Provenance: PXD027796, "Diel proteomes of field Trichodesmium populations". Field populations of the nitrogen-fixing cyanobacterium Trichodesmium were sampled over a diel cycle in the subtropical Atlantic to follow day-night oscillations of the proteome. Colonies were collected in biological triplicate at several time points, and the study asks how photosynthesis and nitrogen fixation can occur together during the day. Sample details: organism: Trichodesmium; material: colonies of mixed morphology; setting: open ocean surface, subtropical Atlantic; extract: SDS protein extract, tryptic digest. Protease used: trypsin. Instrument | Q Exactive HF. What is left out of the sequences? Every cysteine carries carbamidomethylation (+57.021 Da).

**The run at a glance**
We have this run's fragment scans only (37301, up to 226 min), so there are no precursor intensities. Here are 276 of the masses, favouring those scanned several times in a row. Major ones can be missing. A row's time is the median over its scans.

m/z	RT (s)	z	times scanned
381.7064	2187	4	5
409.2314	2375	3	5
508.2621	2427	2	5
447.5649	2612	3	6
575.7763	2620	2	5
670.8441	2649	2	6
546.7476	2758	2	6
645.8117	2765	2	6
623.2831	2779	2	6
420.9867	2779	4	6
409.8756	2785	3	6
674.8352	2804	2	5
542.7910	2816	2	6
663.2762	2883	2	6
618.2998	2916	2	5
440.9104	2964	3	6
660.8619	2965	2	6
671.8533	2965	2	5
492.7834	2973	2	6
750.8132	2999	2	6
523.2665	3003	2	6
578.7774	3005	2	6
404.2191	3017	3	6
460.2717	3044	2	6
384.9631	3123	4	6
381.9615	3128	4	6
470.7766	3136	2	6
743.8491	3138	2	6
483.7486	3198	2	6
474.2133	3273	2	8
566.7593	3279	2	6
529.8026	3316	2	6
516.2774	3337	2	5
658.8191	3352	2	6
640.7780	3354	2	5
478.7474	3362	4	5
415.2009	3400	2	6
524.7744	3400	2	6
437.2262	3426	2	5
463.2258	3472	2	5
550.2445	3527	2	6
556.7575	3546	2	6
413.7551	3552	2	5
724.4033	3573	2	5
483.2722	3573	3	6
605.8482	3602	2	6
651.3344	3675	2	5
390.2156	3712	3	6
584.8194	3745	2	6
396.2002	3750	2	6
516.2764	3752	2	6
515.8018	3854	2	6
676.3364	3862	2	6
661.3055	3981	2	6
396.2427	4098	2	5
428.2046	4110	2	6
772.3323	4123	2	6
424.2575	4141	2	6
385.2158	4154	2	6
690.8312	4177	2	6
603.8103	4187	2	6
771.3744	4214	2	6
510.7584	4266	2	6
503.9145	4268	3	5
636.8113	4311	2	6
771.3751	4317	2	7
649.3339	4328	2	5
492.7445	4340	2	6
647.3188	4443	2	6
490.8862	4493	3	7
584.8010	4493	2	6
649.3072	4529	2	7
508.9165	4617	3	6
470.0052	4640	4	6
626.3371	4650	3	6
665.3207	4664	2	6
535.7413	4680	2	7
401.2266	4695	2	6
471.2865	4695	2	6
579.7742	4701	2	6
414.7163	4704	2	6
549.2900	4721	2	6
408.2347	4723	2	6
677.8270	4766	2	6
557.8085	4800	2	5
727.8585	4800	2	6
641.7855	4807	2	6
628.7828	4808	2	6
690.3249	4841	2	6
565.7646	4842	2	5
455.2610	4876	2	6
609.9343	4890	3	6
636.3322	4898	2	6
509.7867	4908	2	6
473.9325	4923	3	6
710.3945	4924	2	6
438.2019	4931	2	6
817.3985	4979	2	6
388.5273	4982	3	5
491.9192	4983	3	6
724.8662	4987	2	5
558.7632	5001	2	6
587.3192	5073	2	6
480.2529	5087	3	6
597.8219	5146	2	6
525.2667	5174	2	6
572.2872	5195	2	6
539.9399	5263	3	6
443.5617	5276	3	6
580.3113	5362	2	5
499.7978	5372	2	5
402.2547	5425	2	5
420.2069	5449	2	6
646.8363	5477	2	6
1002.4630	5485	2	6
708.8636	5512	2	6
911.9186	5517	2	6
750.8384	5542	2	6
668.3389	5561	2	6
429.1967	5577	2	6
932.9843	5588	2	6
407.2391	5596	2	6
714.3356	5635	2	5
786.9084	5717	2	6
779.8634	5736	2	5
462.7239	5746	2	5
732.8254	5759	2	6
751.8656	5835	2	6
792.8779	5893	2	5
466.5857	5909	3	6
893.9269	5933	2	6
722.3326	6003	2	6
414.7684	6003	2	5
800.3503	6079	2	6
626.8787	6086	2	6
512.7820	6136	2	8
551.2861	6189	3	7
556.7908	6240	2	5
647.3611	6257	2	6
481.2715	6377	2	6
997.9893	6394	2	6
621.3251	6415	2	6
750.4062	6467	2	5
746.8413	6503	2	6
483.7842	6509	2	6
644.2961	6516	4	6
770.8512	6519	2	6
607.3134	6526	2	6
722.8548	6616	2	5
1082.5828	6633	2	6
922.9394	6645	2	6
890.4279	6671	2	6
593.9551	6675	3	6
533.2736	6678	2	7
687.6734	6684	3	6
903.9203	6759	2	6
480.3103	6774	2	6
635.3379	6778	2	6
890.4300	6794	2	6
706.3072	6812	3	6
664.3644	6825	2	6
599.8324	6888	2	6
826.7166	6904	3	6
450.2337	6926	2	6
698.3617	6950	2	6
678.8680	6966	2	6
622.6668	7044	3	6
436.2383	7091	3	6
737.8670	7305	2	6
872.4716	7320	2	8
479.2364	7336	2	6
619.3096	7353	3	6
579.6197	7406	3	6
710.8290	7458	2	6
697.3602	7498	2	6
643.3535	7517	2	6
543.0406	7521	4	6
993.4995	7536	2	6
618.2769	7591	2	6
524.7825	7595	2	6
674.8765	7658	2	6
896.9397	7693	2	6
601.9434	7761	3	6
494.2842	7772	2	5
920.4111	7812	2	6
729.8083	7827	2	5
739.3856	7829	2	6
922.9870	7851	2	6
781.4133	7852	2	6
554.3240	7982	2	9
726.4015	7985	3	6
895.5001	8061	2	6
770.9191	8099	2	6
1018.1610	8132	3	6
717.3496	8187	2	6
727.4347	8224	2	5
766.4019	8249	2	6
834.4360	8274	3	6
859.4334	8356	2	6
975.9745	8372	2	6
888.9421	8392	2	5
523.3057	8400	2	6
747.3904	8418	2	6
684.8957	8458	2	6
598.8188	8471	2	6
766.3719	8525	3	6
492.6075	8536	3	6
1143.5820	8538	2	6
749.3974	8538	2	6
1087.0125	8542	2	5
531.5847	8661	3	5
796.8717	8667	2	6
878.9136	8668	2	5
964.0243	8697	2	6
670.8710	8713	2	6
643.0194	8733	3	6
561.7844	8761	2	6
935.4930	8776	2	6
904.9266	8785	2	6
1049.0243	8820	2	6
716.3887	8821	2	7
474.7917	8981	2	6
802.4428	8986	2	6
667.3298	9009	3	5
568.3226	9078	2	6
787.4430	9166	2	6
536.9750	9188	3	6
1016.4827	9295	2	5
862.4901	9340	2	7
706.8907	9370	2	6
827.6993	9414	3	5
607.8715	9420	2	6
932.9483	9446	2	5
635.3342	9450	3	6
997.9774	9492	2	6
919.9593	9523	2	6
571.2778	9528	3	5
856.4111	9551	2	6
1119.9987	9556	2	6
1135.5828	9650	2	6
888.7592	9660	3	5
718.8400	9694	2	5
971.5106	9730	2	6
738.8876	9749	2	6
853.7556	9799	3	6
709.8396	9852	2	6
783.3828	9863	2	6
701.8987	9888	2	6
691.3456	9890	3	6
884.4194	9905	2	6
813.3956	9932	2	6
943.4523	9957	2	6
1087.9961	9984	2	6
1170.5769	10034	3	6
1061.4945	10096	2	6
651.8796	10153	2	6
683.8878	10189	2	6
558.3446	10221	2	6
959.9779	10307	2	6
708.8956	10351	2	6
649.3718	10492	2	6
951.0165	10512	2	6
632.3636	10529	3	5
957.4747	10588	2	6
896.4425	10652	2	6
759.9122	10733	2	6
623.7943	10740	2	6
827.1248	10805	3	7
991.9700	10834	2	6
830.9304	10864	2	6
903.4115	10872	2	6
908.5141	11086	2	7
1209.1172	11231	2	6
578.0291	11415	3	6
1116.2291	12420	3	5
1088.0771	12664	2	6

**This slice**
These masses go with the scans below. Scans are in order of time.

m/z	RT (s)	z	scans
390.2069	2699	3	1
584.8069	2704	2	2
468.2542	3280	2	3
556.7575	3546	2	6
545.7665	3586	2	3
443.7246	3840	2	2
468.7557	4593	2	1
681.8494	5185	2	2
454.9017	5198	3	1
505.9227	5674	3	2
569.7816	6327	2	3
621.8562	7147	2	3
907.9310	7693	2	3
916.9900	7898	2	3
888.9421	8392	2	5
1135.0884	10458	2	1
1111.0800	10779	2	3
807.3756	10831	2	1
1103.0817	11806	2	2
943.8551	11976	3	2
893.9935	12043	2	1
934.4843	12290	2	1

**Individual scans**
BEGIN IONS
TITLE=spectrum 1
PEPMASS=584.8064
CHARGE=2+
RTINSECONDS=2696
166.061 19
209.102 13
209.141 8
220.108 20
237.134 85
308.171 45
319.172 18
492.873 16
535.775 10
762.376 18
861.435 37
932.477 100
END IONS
Sequence: VHAVNITDGSR
Estimated confidence: probable
Peak identities: [(209.102, "int. HA"), (209.141, "a2"), (237.134, "b2"), (308.171, "b3"), (319.172, "y3"), (762.376, "y7"), (861.435, "y8"), (932.477, "y9")]

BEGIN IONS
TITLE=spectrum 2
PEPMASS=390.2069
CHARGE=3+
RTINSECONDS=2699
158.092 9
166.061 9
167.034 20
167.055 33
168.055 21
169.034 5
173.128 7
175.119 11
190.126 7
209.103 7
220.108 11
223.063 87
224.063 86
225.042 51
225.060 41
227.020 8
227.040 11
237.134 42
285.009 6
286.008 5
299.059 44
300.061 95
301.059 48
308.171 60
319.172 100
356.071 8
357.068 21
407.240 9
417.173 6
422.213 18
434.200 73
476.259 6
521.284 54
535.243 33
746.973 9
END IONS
Same neutral mass as scan 1, in a different charge state and at about the same time. The peaks in common include scan 1's b2, b3 and y3.
Sequence: VHAVNITDGSR
Estimated confidence: secure
Peak identities: [(158.092, "y1-NH3"), (175.119, "y1"), (237.134, "b2"), (308.171, "b3"), (319.172, "y3"), (407.240, "b4"), (417.173, "y4-NH3"), (422.213, "int. HAVN"), (434.200, "y4"), (521.284, "b5"), (535.243, "y5")]

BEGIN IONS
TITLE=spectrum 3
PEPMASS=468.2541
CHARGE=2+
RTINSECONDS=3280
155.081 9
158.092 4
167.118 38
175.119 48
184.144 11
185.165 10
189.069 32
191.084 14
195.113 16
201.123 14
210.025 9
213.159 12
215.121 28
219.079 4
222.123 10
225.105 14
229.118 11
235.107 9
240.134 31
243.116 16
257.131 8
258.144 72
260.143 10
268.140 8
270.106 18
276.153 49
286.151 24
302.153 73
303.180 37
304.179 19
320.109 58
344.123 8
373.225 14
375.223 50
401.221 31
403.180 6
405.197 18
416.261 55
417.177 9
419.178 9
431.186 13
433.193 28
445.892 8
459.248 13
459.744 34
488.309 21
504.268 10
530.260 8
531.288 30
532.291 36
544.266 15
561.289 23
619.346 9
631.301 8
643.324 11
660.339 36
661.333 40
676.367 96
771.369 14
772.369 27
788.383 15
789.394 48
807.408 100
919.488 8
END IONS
Sequence: none found

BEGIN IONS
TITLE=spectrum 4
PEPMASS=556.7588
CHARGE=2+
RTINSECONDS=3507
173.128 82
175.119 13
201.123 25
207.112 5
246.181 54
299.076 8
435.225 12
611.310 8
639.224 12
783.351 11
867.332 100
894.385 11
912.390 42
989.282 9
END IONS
Sequence: TVEGDDIDVK and a sodium ion in place of a proton (+21.982 Da), position not fixed by the fragments
Estimated confidence: probable
Peak identities: [(173.128, "a2"), (201.123, "b2"), (246.181, "y2"), (639.224, "b6"), (783.351, "y7"), (867.332, "b8"), (894.385, "y8-H2O"), (912.390, "y8")]

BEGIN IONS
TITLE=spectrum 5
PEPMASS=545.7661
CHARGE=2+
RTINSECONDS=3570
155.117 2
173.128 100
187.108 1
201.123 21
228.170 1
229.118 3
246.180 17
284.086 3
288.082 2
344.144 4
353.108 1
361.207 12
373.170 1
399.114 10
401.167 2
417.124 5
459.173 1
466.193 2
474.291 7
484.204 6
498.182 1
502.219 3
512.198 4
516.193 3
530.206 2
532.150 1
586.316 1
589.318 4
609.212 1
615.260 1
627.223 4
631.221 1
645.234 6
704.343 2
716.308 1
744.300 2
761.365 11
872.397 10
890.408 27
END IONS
Against scan 4, this peptide measures about 21.99 Da lighter. Recurring here: scan 4's b2 and y2. Moved by the same mass: that scan's y7 to 761.365, y8 to 890.408.
Sequence: TVEGDDIDVK
Estimated confidence: secure
Peak identities: [(173.128, "a2"), (201.123, "b2"), (228.170, "y2-H2O"), (229.118, "int. VE"), (246.180, "y2"), (288.082, "int. GDD"), (344.144, "int. DDI"), (361.207, "y3"), (401.167, "int. VEGD"), (417.124, "int. EGDD"), (459.173, "int. DDID"), (474.291, "y4"), (484.204, "b5-H2O"), (589.318, "y5"), (704.343, "y6"), (761.365, "y7"), (872.397, "y8-H2O"), (890.408, "y8")]

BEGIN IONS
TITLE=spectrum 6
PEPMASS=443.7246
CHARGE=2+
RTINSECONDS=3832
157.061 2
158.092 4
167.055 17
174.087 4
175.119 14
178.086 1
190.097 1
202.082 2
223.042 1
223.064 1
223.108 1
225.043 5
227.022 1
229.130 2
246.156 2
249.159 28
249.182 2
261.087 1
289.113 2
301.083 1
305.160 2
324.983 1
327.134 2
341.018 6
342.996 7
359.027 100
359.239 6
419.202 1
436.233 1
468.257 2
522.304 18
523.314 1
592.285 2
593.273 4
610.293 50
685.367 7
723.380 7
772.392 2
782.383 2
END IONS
Sequence: NSYYLAR
Estimated confidence: secure
Peak identities: [(158.092, "y1-NH3"), (174.087, "a2"), (175.119, "y1"), (202.082, "b2"), (229.130, "y2-NH3"), (246.156, "y2"), (359.239, "y3"), (522.304, "y4"), (685.367, "y5"), (772.392, "y6")]

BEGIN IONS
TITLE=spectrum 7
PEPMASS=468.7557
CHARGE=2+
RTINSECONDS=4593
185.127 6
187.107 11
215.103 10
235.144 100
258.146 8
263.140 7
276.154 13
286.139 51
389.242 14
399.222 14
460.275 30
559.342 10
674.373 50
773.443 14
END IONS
Sequence: YVDVALEK
Estimated confidence: secure
Peak identities: [(185.127, "int. AL"), (187.107, "int. VD-CO"), (215.103, "int. VD"), (235.144, "a2"), (258.146, "y2-H2O"), (263.140, "b2"), (276.154, "y2"), (286.139, "int. DVA"), (389.242, "y3"), (399.222, "int. DVAL"), (460.275, "y4"), (559.342, "y5"), (674.373, "y6"), (773.443, "y7")]

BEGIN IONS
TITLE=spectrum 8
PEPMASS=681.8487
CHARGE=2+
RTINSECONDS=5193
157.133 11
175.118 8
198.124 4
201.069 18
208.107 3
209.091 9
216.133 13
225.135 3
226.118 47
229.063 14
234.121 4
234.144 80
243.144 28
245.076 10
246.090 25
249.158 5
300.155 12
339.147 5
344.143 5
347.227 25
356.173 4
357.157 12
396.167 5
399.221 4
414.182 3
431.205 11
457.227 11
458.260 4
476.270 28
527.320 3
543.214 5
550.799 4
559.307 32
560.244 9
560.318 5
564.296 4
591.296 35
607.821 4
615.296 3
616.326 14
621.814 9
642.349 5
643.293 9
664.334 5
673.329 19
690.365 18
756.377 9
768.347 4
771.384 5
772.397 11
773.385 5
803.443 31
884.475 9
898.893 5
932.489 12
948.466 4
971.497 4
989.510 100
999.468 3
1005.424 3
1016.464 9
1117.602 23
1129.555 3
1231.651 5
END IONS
Sequence: MNKGELVDEISK
Estimated confidence: secure
Peak identities: [(216.133, "y2-H2O"), (229.063, "b2-NH3"), (234.144, "y2"), (243.144, "int. NK"), (245.076, "int. DE"), (246.090, "b2"), (300.155, "int. GEL"), (344.143, "int. VDE"), (347.227, "y3"), (356.173, "b3-H2O"), (357.157, "b3-NH3"), (399.221, "int. GELV"), (414.182, "b4-NH3"), (431.205, "b4"), (457.227, "int. ELVD"), (458.260, "y4-H2O"), (476.270, "y4"), (550.799, "y10-NH3²⁺"), (559.307, "y10²⁺"), (560.244, "b5"), (591.296, "y5"), (607.821, "y11-NH3²⁺"), (616.326, "y11²⁺"), (673.329, "b6"), (690.365, "y6"), (772.397, "b7"), (803.443, "y7"), (932.489, "y8"), (971.497, "y9-H2O"), (989.510, "y9"), (1016.464, "b9"), (1117.602, "y10"), (1129.555, "b10"), (1231.651, "y11")]

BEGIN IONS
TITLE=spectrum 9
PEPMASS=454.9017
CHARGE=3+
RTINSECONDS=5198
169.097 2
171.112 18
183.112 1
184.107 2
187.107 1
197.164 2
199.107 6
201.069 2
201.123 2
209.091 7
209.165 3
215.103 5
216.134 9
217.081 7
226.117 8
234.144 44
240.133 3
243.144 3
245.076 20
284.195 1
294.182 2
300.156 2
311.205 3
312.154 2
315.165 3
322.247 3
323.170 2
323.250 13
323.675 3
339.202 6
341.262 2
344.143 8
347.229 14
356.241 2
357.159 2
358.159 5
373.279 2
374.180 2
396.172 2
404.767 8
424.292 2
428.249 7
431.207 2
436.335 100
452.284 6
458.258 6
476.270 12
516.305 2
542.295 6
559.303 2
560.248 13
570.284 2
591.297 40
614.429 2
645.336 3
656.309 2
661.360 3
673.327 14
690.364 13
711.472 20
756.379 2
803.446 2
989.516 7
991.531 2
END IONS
The same neutral mass as scan 8, in a different charge state and at about the same time. The peaks in common include that scan's y2, y3, y4, y5, y6, y7, y9 and y10²⁺.
Sequence: MNKGELVDEISK
Estimated confidence: secure
Peak identities: [(216.134, "y2-H2O"), (234.144, "y2"), (300.156, "int. GEL"), (315.165, "int. KGE"), (344.143, "int. VDE"), (347.229, "y3"), (357.159, "b3-NH3"), (358.159, "int. DEI"), (374.180, "b3"), (428.249, "int. KGEL"), (431.207, "b4"), (458.258, "y4-H2O"), (476.270, "y4"), (559.303, "y10²⁺"), (560.248, "b5"), (591.297, "y5"), (645.336, "a6"), (656.309, "b6-NH3"), (673.327, "b6"), (690.364, "y6"), (803.446, "y7"), (989.516, "y9")]

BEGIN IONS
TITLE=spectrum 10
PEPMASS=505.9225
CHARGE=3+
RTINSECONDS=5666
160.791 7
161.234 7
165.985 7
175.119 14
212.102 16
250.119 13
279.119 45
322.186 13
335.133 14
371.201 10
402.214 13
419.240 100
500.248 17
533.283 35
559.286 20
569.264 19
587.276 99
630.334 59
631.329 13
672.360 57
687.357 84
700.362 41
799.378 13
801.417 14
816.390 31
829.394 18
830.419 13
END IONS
Sequence: unidentified

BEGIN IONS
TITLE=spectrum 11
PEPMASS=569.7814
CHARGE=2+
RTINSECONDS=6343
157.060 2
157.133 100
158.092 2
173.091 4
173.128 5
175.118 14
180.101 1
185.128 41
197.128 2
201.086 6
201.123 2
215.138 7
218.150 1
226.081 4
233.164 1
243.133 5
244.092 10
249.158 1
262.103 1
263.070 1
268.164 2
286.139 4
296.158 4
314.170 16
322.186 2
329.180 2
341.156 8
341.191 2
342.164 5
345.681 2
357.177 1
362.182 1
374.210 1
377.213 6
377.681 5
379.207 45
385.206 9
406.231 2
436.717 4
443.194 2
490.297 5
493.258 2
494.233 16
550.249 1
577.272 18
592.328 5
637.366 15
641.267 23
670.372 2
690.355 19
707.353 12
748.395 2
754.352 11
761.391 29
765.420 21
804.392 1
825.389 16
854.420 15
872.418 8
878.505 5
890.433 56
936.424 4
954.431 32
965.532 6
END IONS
Sequence: AIEAIM(+15.99)DGFR
Estimated confidence: secure
Peak identities: [(157.133, "a2"), (158.092, "y1-NH3"), (173.091, "int. EA-CO"), (175.118, "y1"), (185.128, "b2"), (201.086, "int. EA"), (215.138, "int. IE-CO"), (243.133, "int. IE"), (263.070, "int. M(+15.99)D"), (296.158, "b3-H2O"), (314.170, "b3"), (322.186, "y2"), (345.681, "y6-CH4SO²⁺"), (362.182, "y3-NH3"), (377.681, "y6²⁺"), (379.207, "y3"), (385.206, "b4"), (494.233, "y4"), (577.272, "y5-CH4SO"), (641.267, "y5"), (690.355, "y6-CH4SO"), (754.352, "y6"), (761.391, "y7-CH4SO"), (825.389, "y7"), (890.433, "y8-CH4SO"), (936.424, "y8-H2O"), (954.431, "y8")]

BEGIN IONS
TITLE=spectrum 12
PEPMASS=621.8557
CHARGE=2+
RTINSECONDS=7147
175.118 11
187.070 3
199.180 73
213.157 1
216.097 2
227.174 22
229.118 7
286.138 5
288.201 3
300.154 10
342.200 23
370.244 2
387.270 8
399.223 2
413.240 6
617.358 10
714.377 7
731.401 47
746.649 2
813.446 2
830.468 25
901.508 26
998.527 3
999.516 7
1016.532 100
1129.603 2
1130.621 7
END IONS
Sequence: LIDAVNTEVLR
Estimated confidence: secure
Peak identities: [(175.118, "y1"), (187.070, "int. DA"), (199.180, "a2"), (213.157, "int. VL"), (216.097, "int. NT"), (227.174, "b2"), (229.118, "int. ID"), (286.138, "int. DAV"), (288.201, "y2"), (300.154, "int. IDA"), (342.200, "b3"), (370.244, "y3-NH3"), (387.270, "y3"), (399.223, "int. IDAV"), (413.240, "b4"), (617.358, "y5"), (714.377, "y6-NH3"), (731.401, "y6"), (813.446, "y7-NH3"), (830.468, "y7"), (901.508, "y8"), (998.527, "y9-H2O"), (999.516, "y9-NH3"), (1016.532, "y9"), (1129.603, "y10")]

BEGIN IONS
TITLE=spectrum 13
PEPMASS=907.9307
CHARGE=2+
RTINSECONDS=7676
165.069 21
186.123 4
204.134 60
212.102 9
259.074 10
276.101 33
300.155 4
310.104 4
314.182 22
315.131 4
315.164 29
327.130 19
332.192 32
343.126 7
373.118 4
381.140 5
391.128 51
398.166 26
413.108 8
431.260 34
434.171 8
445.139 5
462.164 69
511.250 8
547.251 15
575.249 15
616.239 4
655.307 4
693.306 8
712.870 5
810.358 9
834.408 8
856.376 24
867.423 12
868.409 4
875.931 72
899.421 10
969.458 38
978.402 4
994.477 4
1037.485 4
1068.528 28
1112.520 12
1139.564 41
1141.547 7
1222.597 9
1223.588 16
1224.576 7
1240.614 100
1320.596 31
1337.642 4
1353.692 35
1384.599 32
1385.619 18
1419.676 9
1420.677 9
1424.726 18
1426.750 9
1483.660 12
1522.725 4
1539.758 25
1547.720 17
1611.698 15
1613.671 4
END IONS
Sequence: M(+15.99)QDAITAVINSSDVQGK, carrying a sodium ion in place of a proton (+21.982 Da) at an undetermined site
Estimated confidence: probable
Peak identities: [(186.123, "y2-H2O"), (204.134, "y2"), (212.102, "b2-CH4SO"), (259.074, "b2-NH3"), (276.101, "b2"), (300.155, "int. DAI"), (314.182, "y3-H2O"), (315.131, "int. QDA"), (315.164, "y3-NH3"), (327.130, "b3-CH4SO"), (332.192, "y3"), (373.118, "b3-H2O"), (391.128, "b3"), (398.166, "b4-CH4SO"), (431.260, "y4"), (434.171, "a4"), (445.139, "b4-NH3"), (462.164, "b4"), (511.250, "b5-CH4SO"), (547.251, "a5"), (575.249, "b5"), (655.307, "y6"), (712.870, "y14²⁺"), (834.408, "y16²⁺"), (856.376, "y8"), (875.931, "parent-CH4SO²⁺"), (899.421, "parent-NH3²⁺"), (969.458, "y9"), (1068.528, "y10"), (1139.564, "y11"), (1222.597, "y12-H2O"), (1223.588, "y12-NH3"), (1240.614, "y12"), (1320.596, "b13-CH4SO"), (1353.692, "y13"), (1384.599, "b13"), (1419.676, "b14-CH4SO"), (1420.677, "b14-CH4SO M+1"), (1424.726, "y14"), (1483.660, "b14"), (1522.725, "y15-NH3"), (1539.758, "y15"), (1547.720, "b15-CH4SO")]

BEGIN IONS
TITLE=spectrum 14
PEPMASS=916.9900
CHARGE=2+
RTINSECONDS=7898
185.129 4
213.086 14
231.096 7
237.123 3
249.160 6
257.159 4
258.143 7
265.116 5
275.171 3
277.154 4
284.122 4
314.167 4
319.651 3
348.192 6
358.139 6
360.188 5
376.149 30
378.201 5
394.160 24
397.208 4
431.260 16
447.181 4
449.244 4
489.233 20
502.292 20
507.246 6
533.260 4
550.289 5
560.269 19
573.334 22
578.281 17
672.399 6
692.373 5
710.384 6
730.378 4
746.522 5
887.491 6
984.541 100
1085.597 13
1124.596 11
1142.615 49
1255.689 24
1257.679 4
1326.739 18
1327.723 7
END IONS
Sequence: ETYLALGTPGASVAAGVQK
Estimated confidence: secure
Peak identities: [(185.129, "int. LA"), (213.086, "b2-H2O"), (231.096, "b2"), (237.123, "int. TY-CO"), (249.160, "int. YL-CO"), (257.159, "y2-H2O"), (258.143, "y2-NH3"), (265.116, "int. TY"), (275.171, "y2"), (277.154, "int. YL"), (348.192, "int. YLA"), (360.188, "int. TYL-H2O"), (376.149, "b3-H2O"), (378.201, "int. TYL"), (394.160, "b3"), (431.260, "y4"), (489.233, "b4-H2O"), (502.292, "y5"), (507.246, "b4"), (550.289, "a5"), (560.269, "b5-H2O"), (573.334, "y6"), (578.281, "b5"), (672.399, "y7"), (730.378, "b7-H2O"), (887.491, "y10"), (984.541, "y11"), (1085.597, "y12"), (1124.596, "y13-H2O"), (1142.615, "y13"), (1255.689, "y14"), (1326.739, "y15")]

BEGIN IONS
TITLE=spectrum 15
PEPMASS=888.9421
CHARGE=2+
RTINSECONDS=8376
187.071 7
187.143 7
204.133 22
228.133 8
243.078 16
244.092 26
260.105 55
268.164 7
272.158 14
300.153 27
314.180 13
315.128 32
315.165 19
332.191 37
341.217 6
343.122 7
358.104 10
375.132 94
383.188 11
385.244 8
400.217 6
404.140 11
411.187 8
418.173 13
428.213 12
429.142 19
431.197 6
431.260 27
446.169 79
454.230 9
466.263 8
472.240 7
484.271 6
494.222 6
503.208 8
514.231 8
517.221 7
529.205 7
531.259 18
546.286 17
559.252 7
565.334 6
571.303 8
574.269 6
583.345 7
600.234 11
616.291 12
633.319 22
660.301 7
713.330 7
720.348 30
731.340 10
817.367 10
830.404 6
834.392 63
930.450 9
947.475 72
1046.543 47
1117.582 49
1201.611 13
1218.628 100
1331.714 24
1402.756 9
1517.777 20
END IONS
Against scan 13, the neutral mass is about 37.98 Da lighter. Shared peaks include scan 13's y2, y3 and y4.
Sequence: MQDAITAVINSSDVQGK
Estimated confidence: secure
Peak identities: [(187.071, "int. DA"), (204.133, "y2"), (228.133, "int. IN"), (243.078, "b2-NH3"), (244.092, "int. QD"), (260.105, "b2"), (272.158, "int. TAV"), (300.153, "int. DAI"), (314.180, "y3-H2O"), (315.128, "int. QDA"), (315.165, "y3-NH3"), (332.191, "y3"), (358.104, "b3-NH3"), (375.132, "b3"), (385.244, "int. ITAV"), (404.140, "int. NSSD"), (418.173, "a4"), (428.213, "int. QDAI"), (429.142, "b4-NH3"), (431.260, "y4"), (446.169, "b4"), (531.259, "a5"), (546.286, "y5"), (559.252, "b5"), (616.291, "y6-NH3"), (633.319, "y6"), (660.301, "b6"), (713.330, "b7-H2O"), (720.348, "y7"), (731.340, "b7"), (817.367, "y8-NH3"), (830.404, "b8"), (834.392, "y8"), (930.450, "y9-NH3"), (947.475, "y9"), (1046.543, "y10"), (1117.582, "y11"), (1201.611, "y12-NH3"), (1218.628, "y12"), (1331.714, "y13"), (1402.756, "y14"), (1517.777, "y15")]

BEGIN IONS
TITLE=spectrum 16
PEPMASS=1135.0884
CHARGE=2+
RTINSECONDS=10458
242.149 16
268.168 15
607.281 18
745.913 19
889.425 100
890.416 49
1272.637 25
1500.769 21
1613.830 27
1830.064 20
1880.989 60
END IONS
Sequence: QLM(+15.99)PAVILN(+0.98)GVQVPANPYDGR
Estimated confidence: probable
Peak identities: [(242.149, "b2"), (268.168, "int. PAV"), (607.281, "y5"), (889.425, "y8"), (1272.637, "y12"), (1500.769, "y14"), (1613.830, "y15"), (1880.989, "y18")]

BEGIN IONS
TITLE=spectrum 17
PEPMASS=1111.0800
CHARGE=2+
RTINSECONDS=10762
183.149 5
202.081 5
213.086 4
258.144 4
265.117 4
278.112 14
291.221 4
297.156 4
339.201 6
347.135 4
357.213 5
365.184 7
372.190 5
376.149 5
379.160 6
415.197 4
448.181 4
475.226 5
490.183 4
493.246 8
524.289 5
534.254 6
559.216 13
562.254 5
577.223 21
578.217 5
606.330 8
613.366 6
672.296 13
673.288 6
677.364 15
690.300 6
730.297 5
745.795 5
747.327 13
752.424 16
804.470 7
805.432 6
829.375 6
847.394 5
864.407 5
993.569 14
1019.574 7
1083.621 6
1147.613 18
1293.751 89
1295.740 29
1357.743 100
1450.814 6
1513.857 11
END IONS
Sequence: ETYNSLGVPIAATVQAIQAM(+15.99)K
Estimated confidence: probable
Peak identities: [(202.081, "int. NS"), (213.086, "b2-H2O"), (258.144, "int. SLG"), (265.117, "int. TY"), (278.112, "int. YN"), (357.213, "int. SLGV"), (365.184, "y3"), (372.190, "int. NSLG"), (376.149, "b3-H2O"), (379.160, "int. TYN"), (493.246, "y4"), (577.223, "b5-H2O"), (578.217, "b5-NH3"), (606.330, "y5"), (613.366, "y6-CH4SO"), (677.364, "y6"), (690.300, "b6-H2O"), (747.327, "b7-H2O"), (805.432, "y7"), (847.394, "b8-NH3"), (864.407, "b8"), (1083.621, "y11-CH4SO"), (1147.613, "y11"), (1293.751, "y13-CH4SO"), (1357.743, "y13"), (1513.857, "y15")]

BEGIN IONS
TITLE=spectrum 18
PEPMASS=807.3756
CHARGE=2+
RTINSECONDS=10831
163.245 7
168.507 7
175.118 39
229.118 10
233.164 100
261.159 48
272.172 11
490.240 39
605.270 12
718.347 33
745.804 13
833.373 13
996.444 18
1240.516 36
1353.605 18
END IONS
Sequence: none found

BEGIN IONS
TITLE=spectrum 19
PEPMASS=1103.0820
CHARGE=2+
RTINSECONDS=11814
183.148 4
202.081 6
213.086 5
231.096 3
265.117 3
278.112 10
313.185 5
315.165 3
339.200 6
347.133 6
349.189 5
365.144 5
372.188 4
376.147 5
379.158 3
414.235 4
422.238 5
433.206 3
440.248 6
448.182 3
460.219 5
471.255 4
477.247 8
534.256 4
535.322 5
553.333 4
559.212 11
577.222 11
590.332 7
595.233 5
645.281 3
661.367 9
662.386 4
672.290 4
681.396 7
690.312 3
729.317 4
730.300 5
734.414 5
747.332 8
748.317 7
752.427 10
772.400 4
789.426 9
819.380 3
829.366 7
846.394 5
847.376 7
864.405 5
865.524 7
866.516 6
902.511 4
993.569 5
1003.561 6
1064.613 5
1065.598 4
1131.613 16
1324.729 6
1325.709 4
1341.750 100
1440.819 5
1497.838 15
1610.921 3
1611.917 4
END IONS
Relative to scan 17, the neutral mass is about 16.00 Da lighter. The peaks in common include that scan's b8. Shifted by that mass: that scan's y3 to 349.189, y4 to 477.247, y5 to 590.332, y6 to 661.367, y7 to 789.426.
Sequence: ETYNSLGVPIAATVQAIQAMK
Estimated confidence: secure
Peak identities: [(202.081, "int. NS"), (213.086, "b2-H2O"), (231.096, "b2"), (265.117, "int. TY"), (278.112, "int. YN"), (313.185, "int. QAI"), (315.165, "int. NSL"), (347.133, "int. YNS-H2O"), (349.189, "y3"), (365.144, "int. YNS"), (372.188, "int. NSLG"), (376.147, "b3-H2O"), (379.158, "int. TYN"), (460.219, "y4-NH3"), (477.247, "y4"), (553.333, "int. PIAATV"), (577.222, "b5-H2O"), (590.332, "y5"), (595.233, "b5"), (661.367, "y6"), (690.312, "b6-H2O"), (747.332, "b7-H2O"), (748.317, "b7-NH3"), (772.400, "y7-NH3"), (789.426, "y7"), (846.394, "b8-H2O"), (847.376, "b8-NH3"), (864.405, "b8"), (1131.613, "y11"), (1324.729, "y13-NH3"), (1341.750, "y13"), (1440.819, "y14"), (1497.838, "y15"), (1610.921, "y16"), (1611.917, "y16 M+1")]

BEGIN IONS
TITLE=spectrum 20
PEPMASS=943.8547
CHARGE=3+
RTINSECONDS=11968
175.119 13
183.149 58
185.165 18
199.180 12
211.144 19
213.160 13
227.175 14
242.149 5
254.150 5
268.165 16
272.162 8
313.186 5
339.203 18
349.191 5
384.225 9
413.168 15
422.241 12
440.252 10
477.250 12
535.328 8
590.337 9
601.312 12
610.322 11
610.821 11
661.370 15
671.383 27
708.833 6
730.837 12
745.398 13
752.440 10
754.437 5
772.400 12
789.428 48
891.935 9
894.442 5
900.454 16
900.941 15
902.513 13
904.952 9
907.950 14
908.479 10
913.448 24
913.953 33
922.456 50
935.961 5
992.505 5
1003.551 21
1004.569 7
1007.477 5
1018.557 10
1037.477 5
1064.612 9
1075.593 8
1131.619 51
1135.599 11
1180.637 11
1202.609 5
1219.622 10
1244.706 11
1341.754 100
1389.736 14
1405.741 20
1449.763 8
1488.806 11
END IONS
Compared with scan 19, the neutral mass is about 624.39 Da heavier. Recurring here: scan 19's y3, y4, y5, y6, y7, y11 and y13. Shifted by that mass: that scan's b5 to 1219.622 (b11 here), b8 to 1488.806 (b14 here).
Sequence: VLNGLKETYNSLGVPIAATVQAIQAMK
Estimated confidence: secure
Peak identities: [(183.149, "int. PI-CO"), (185.165, "a2"), (211.144, "int. PI"), (213.160, "b2"), (242.149, "int. IQ"), (254.150, "int. GVP"), (272.162, "int. ATV"), (313.186, "int. QAI"), (349.191, "y3"), (384.225, "b4"), (477.250, "y4"), (590.337, "y5"), (601.312, "b11-H2O²⁺"), (610.322, "b11²⁺"), (610.821, "b11²⁺ M+1"), (661.370, "y6"), (671.383, "y13²⁺"), (772.400, "y7-NH3"), (789.428, "y7"), (1018.557, "b9"), (1131.619, "y11"), (1202.609, "b11-NH3"), (1219.622, "b11"), (1244.706, "y12"), (1341.754, "y13"), (1389.736, "b13"), (1488.806, "b14")]

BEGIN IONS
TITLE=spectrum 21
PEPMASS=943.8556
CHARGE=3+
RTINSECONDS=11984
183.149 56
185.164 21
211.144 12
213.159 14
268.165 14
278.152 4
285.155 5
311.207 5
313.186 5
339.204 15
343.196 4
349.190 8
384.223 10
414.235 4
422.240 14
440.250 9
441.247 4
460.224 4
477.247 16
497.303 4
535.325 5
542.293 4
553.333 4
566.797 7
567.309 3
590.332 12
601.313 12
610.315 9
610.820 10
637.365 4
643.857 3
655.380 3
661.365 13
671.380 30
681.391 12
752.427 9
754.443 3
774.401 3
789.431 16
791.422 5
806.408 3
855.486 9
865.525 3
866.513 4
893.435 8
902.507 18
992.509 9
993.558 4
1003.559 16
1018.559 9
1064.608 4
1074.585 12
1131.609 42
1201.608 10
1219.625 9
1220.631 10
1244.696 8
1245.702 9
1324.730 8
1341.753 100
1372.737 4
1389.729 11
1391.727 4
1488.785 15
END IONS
Same precursor as scan 20 and at about the same time. Recurring here: that scan's y4, y5, y6, y7, y11, y12, y13 and y13²⁺.
Sequence: VLNGLKETYNSLGVPIAATVQAIQAMK
Estimated confidence: secure
Peak identities: [(183.149, "int. PI-CO"), (185.164, "a2"), (211.144, "int. PI"), (213.159, "b2"), (278.152, "y2"), (285.155, "int. LNG"), (313.186, "int. QAI"), (343.196, "int. AATV"), (349.190, "y3"), (384.223, "b4"), (460.224, "y4-NH3"), (477.247, "y4"), (497.303, "b5"), (553.333, "int. PIAATV"), (566.797, "b10²⁺"), (590.332, "y5"), (601.313, "b11-H2O²⁺"), (610.315, "b11²⁺"), (610.820, "b11²⁺ M+1"), (661.365, "y6"), (671.380, "y13²⁺"), (754.443, "b7"), (789.431, "y7"), (855.486, "b8"), (1018.559, "b9"), (1131.609, "y11"), (1201.608, "b11-H2O"), (1219.625, "b11"), (1220.631, "b11 M+1"), (1244.696, "y12"), (1245.702, "y12 M+1"), (1324.730, "y13-NH3"), (1341.753, "y13"), (1389.729, "b13"), (1488.785, "b14")]

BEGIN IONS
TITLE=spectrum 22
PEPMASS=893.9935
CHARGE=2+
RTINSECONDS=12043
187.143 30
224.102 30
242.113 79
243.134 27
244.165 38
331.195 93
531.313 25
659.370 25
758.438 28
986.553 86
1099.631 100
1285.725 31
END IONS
Sequence: GTTLESVLEVVQTVSPK
Estimated confidence: secure
Peak identities: [(242.113, "b3-H2O"), (243.134, "int. LE"), (244.165, "y2"), (331.195, "y3"), (531.313, "y5"), (659.370, "y6"), (758.438, "y7"), (986.553, "y9"), (1099.631, "y10"), (1285.725, "y12")]

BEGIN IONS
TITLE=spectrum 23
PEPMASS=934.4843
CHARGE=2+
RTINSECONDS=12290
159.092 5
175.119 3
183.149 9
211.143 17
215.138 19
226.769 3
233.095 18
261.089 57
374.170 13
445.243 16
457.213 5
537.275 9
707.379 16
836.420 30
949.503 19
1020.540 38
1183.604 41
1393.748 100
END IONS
Sequence: MELTPIYAIEAVGSFAR
Estimated confidence: secure
Peak identities: [(175.119, "y1"), (183.149, "int. PI-CO"), (211.143, "int. PI"), (215.138, "int. LT"), (233.095, "a2"), (261.089, "b2"), (374.170, "b3"), (445.243, "int. PIYA"), (457.213, "b4-H2O"), (537.275, "y5"), (707.379, "y7"), (836.420, "y8"), (949.503, "y9"), (1020.540, "y10"), (1183.604, "y11"), (1393.748, "y13")]

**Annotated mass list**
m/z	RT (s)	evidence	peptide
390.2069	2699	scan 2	VHAVNITDGSR
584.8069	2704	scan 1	VHAVNITDGSR
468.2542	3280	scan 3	unassigned
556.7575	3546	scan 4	TVEGDDIDVK + a sodium ion in place of a proton (+21.982 Da) (site open)
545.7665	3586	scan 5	TVEGDDIDVK
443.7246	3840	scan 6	NSYYLAR
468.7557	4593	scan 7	YVDVALEK
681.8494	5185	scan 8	MNKGELVDEISK
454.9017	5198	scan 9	MNKGELVDEISK
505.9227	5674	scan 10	unassigned
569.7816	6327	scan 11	AIEAIM(+15.99)DGFR
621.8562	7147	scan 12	LIDAVNTEVLR
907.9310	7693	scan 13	M(+15.99)QDAITAVINSSDVQGK with a sodium ion in place of a proton (+21.982 Da) (unlocalised)
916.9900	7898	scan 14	ETYLALGTPGASVAAGVQK
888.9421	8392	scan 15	MQDAITAVINSSDVQGK
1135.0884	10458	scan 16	QLM(+15.99)PAVILN(+0.98)GVQVPANPYDGR
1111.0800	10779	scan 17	ETYNSLGVPIAATVQAIQAM(+15.99)K
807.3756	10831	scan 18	unassigned
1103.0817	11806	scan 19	ETYNSLGVPIAATVQAIQAMK
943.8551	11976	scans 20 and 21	VLNGLKETYNSLGVPIAATVQAIQAMK
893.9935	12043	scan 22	GTTLESVLEVVQTVSPK
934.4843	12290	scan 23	MELTPIYAIEAVGSFAR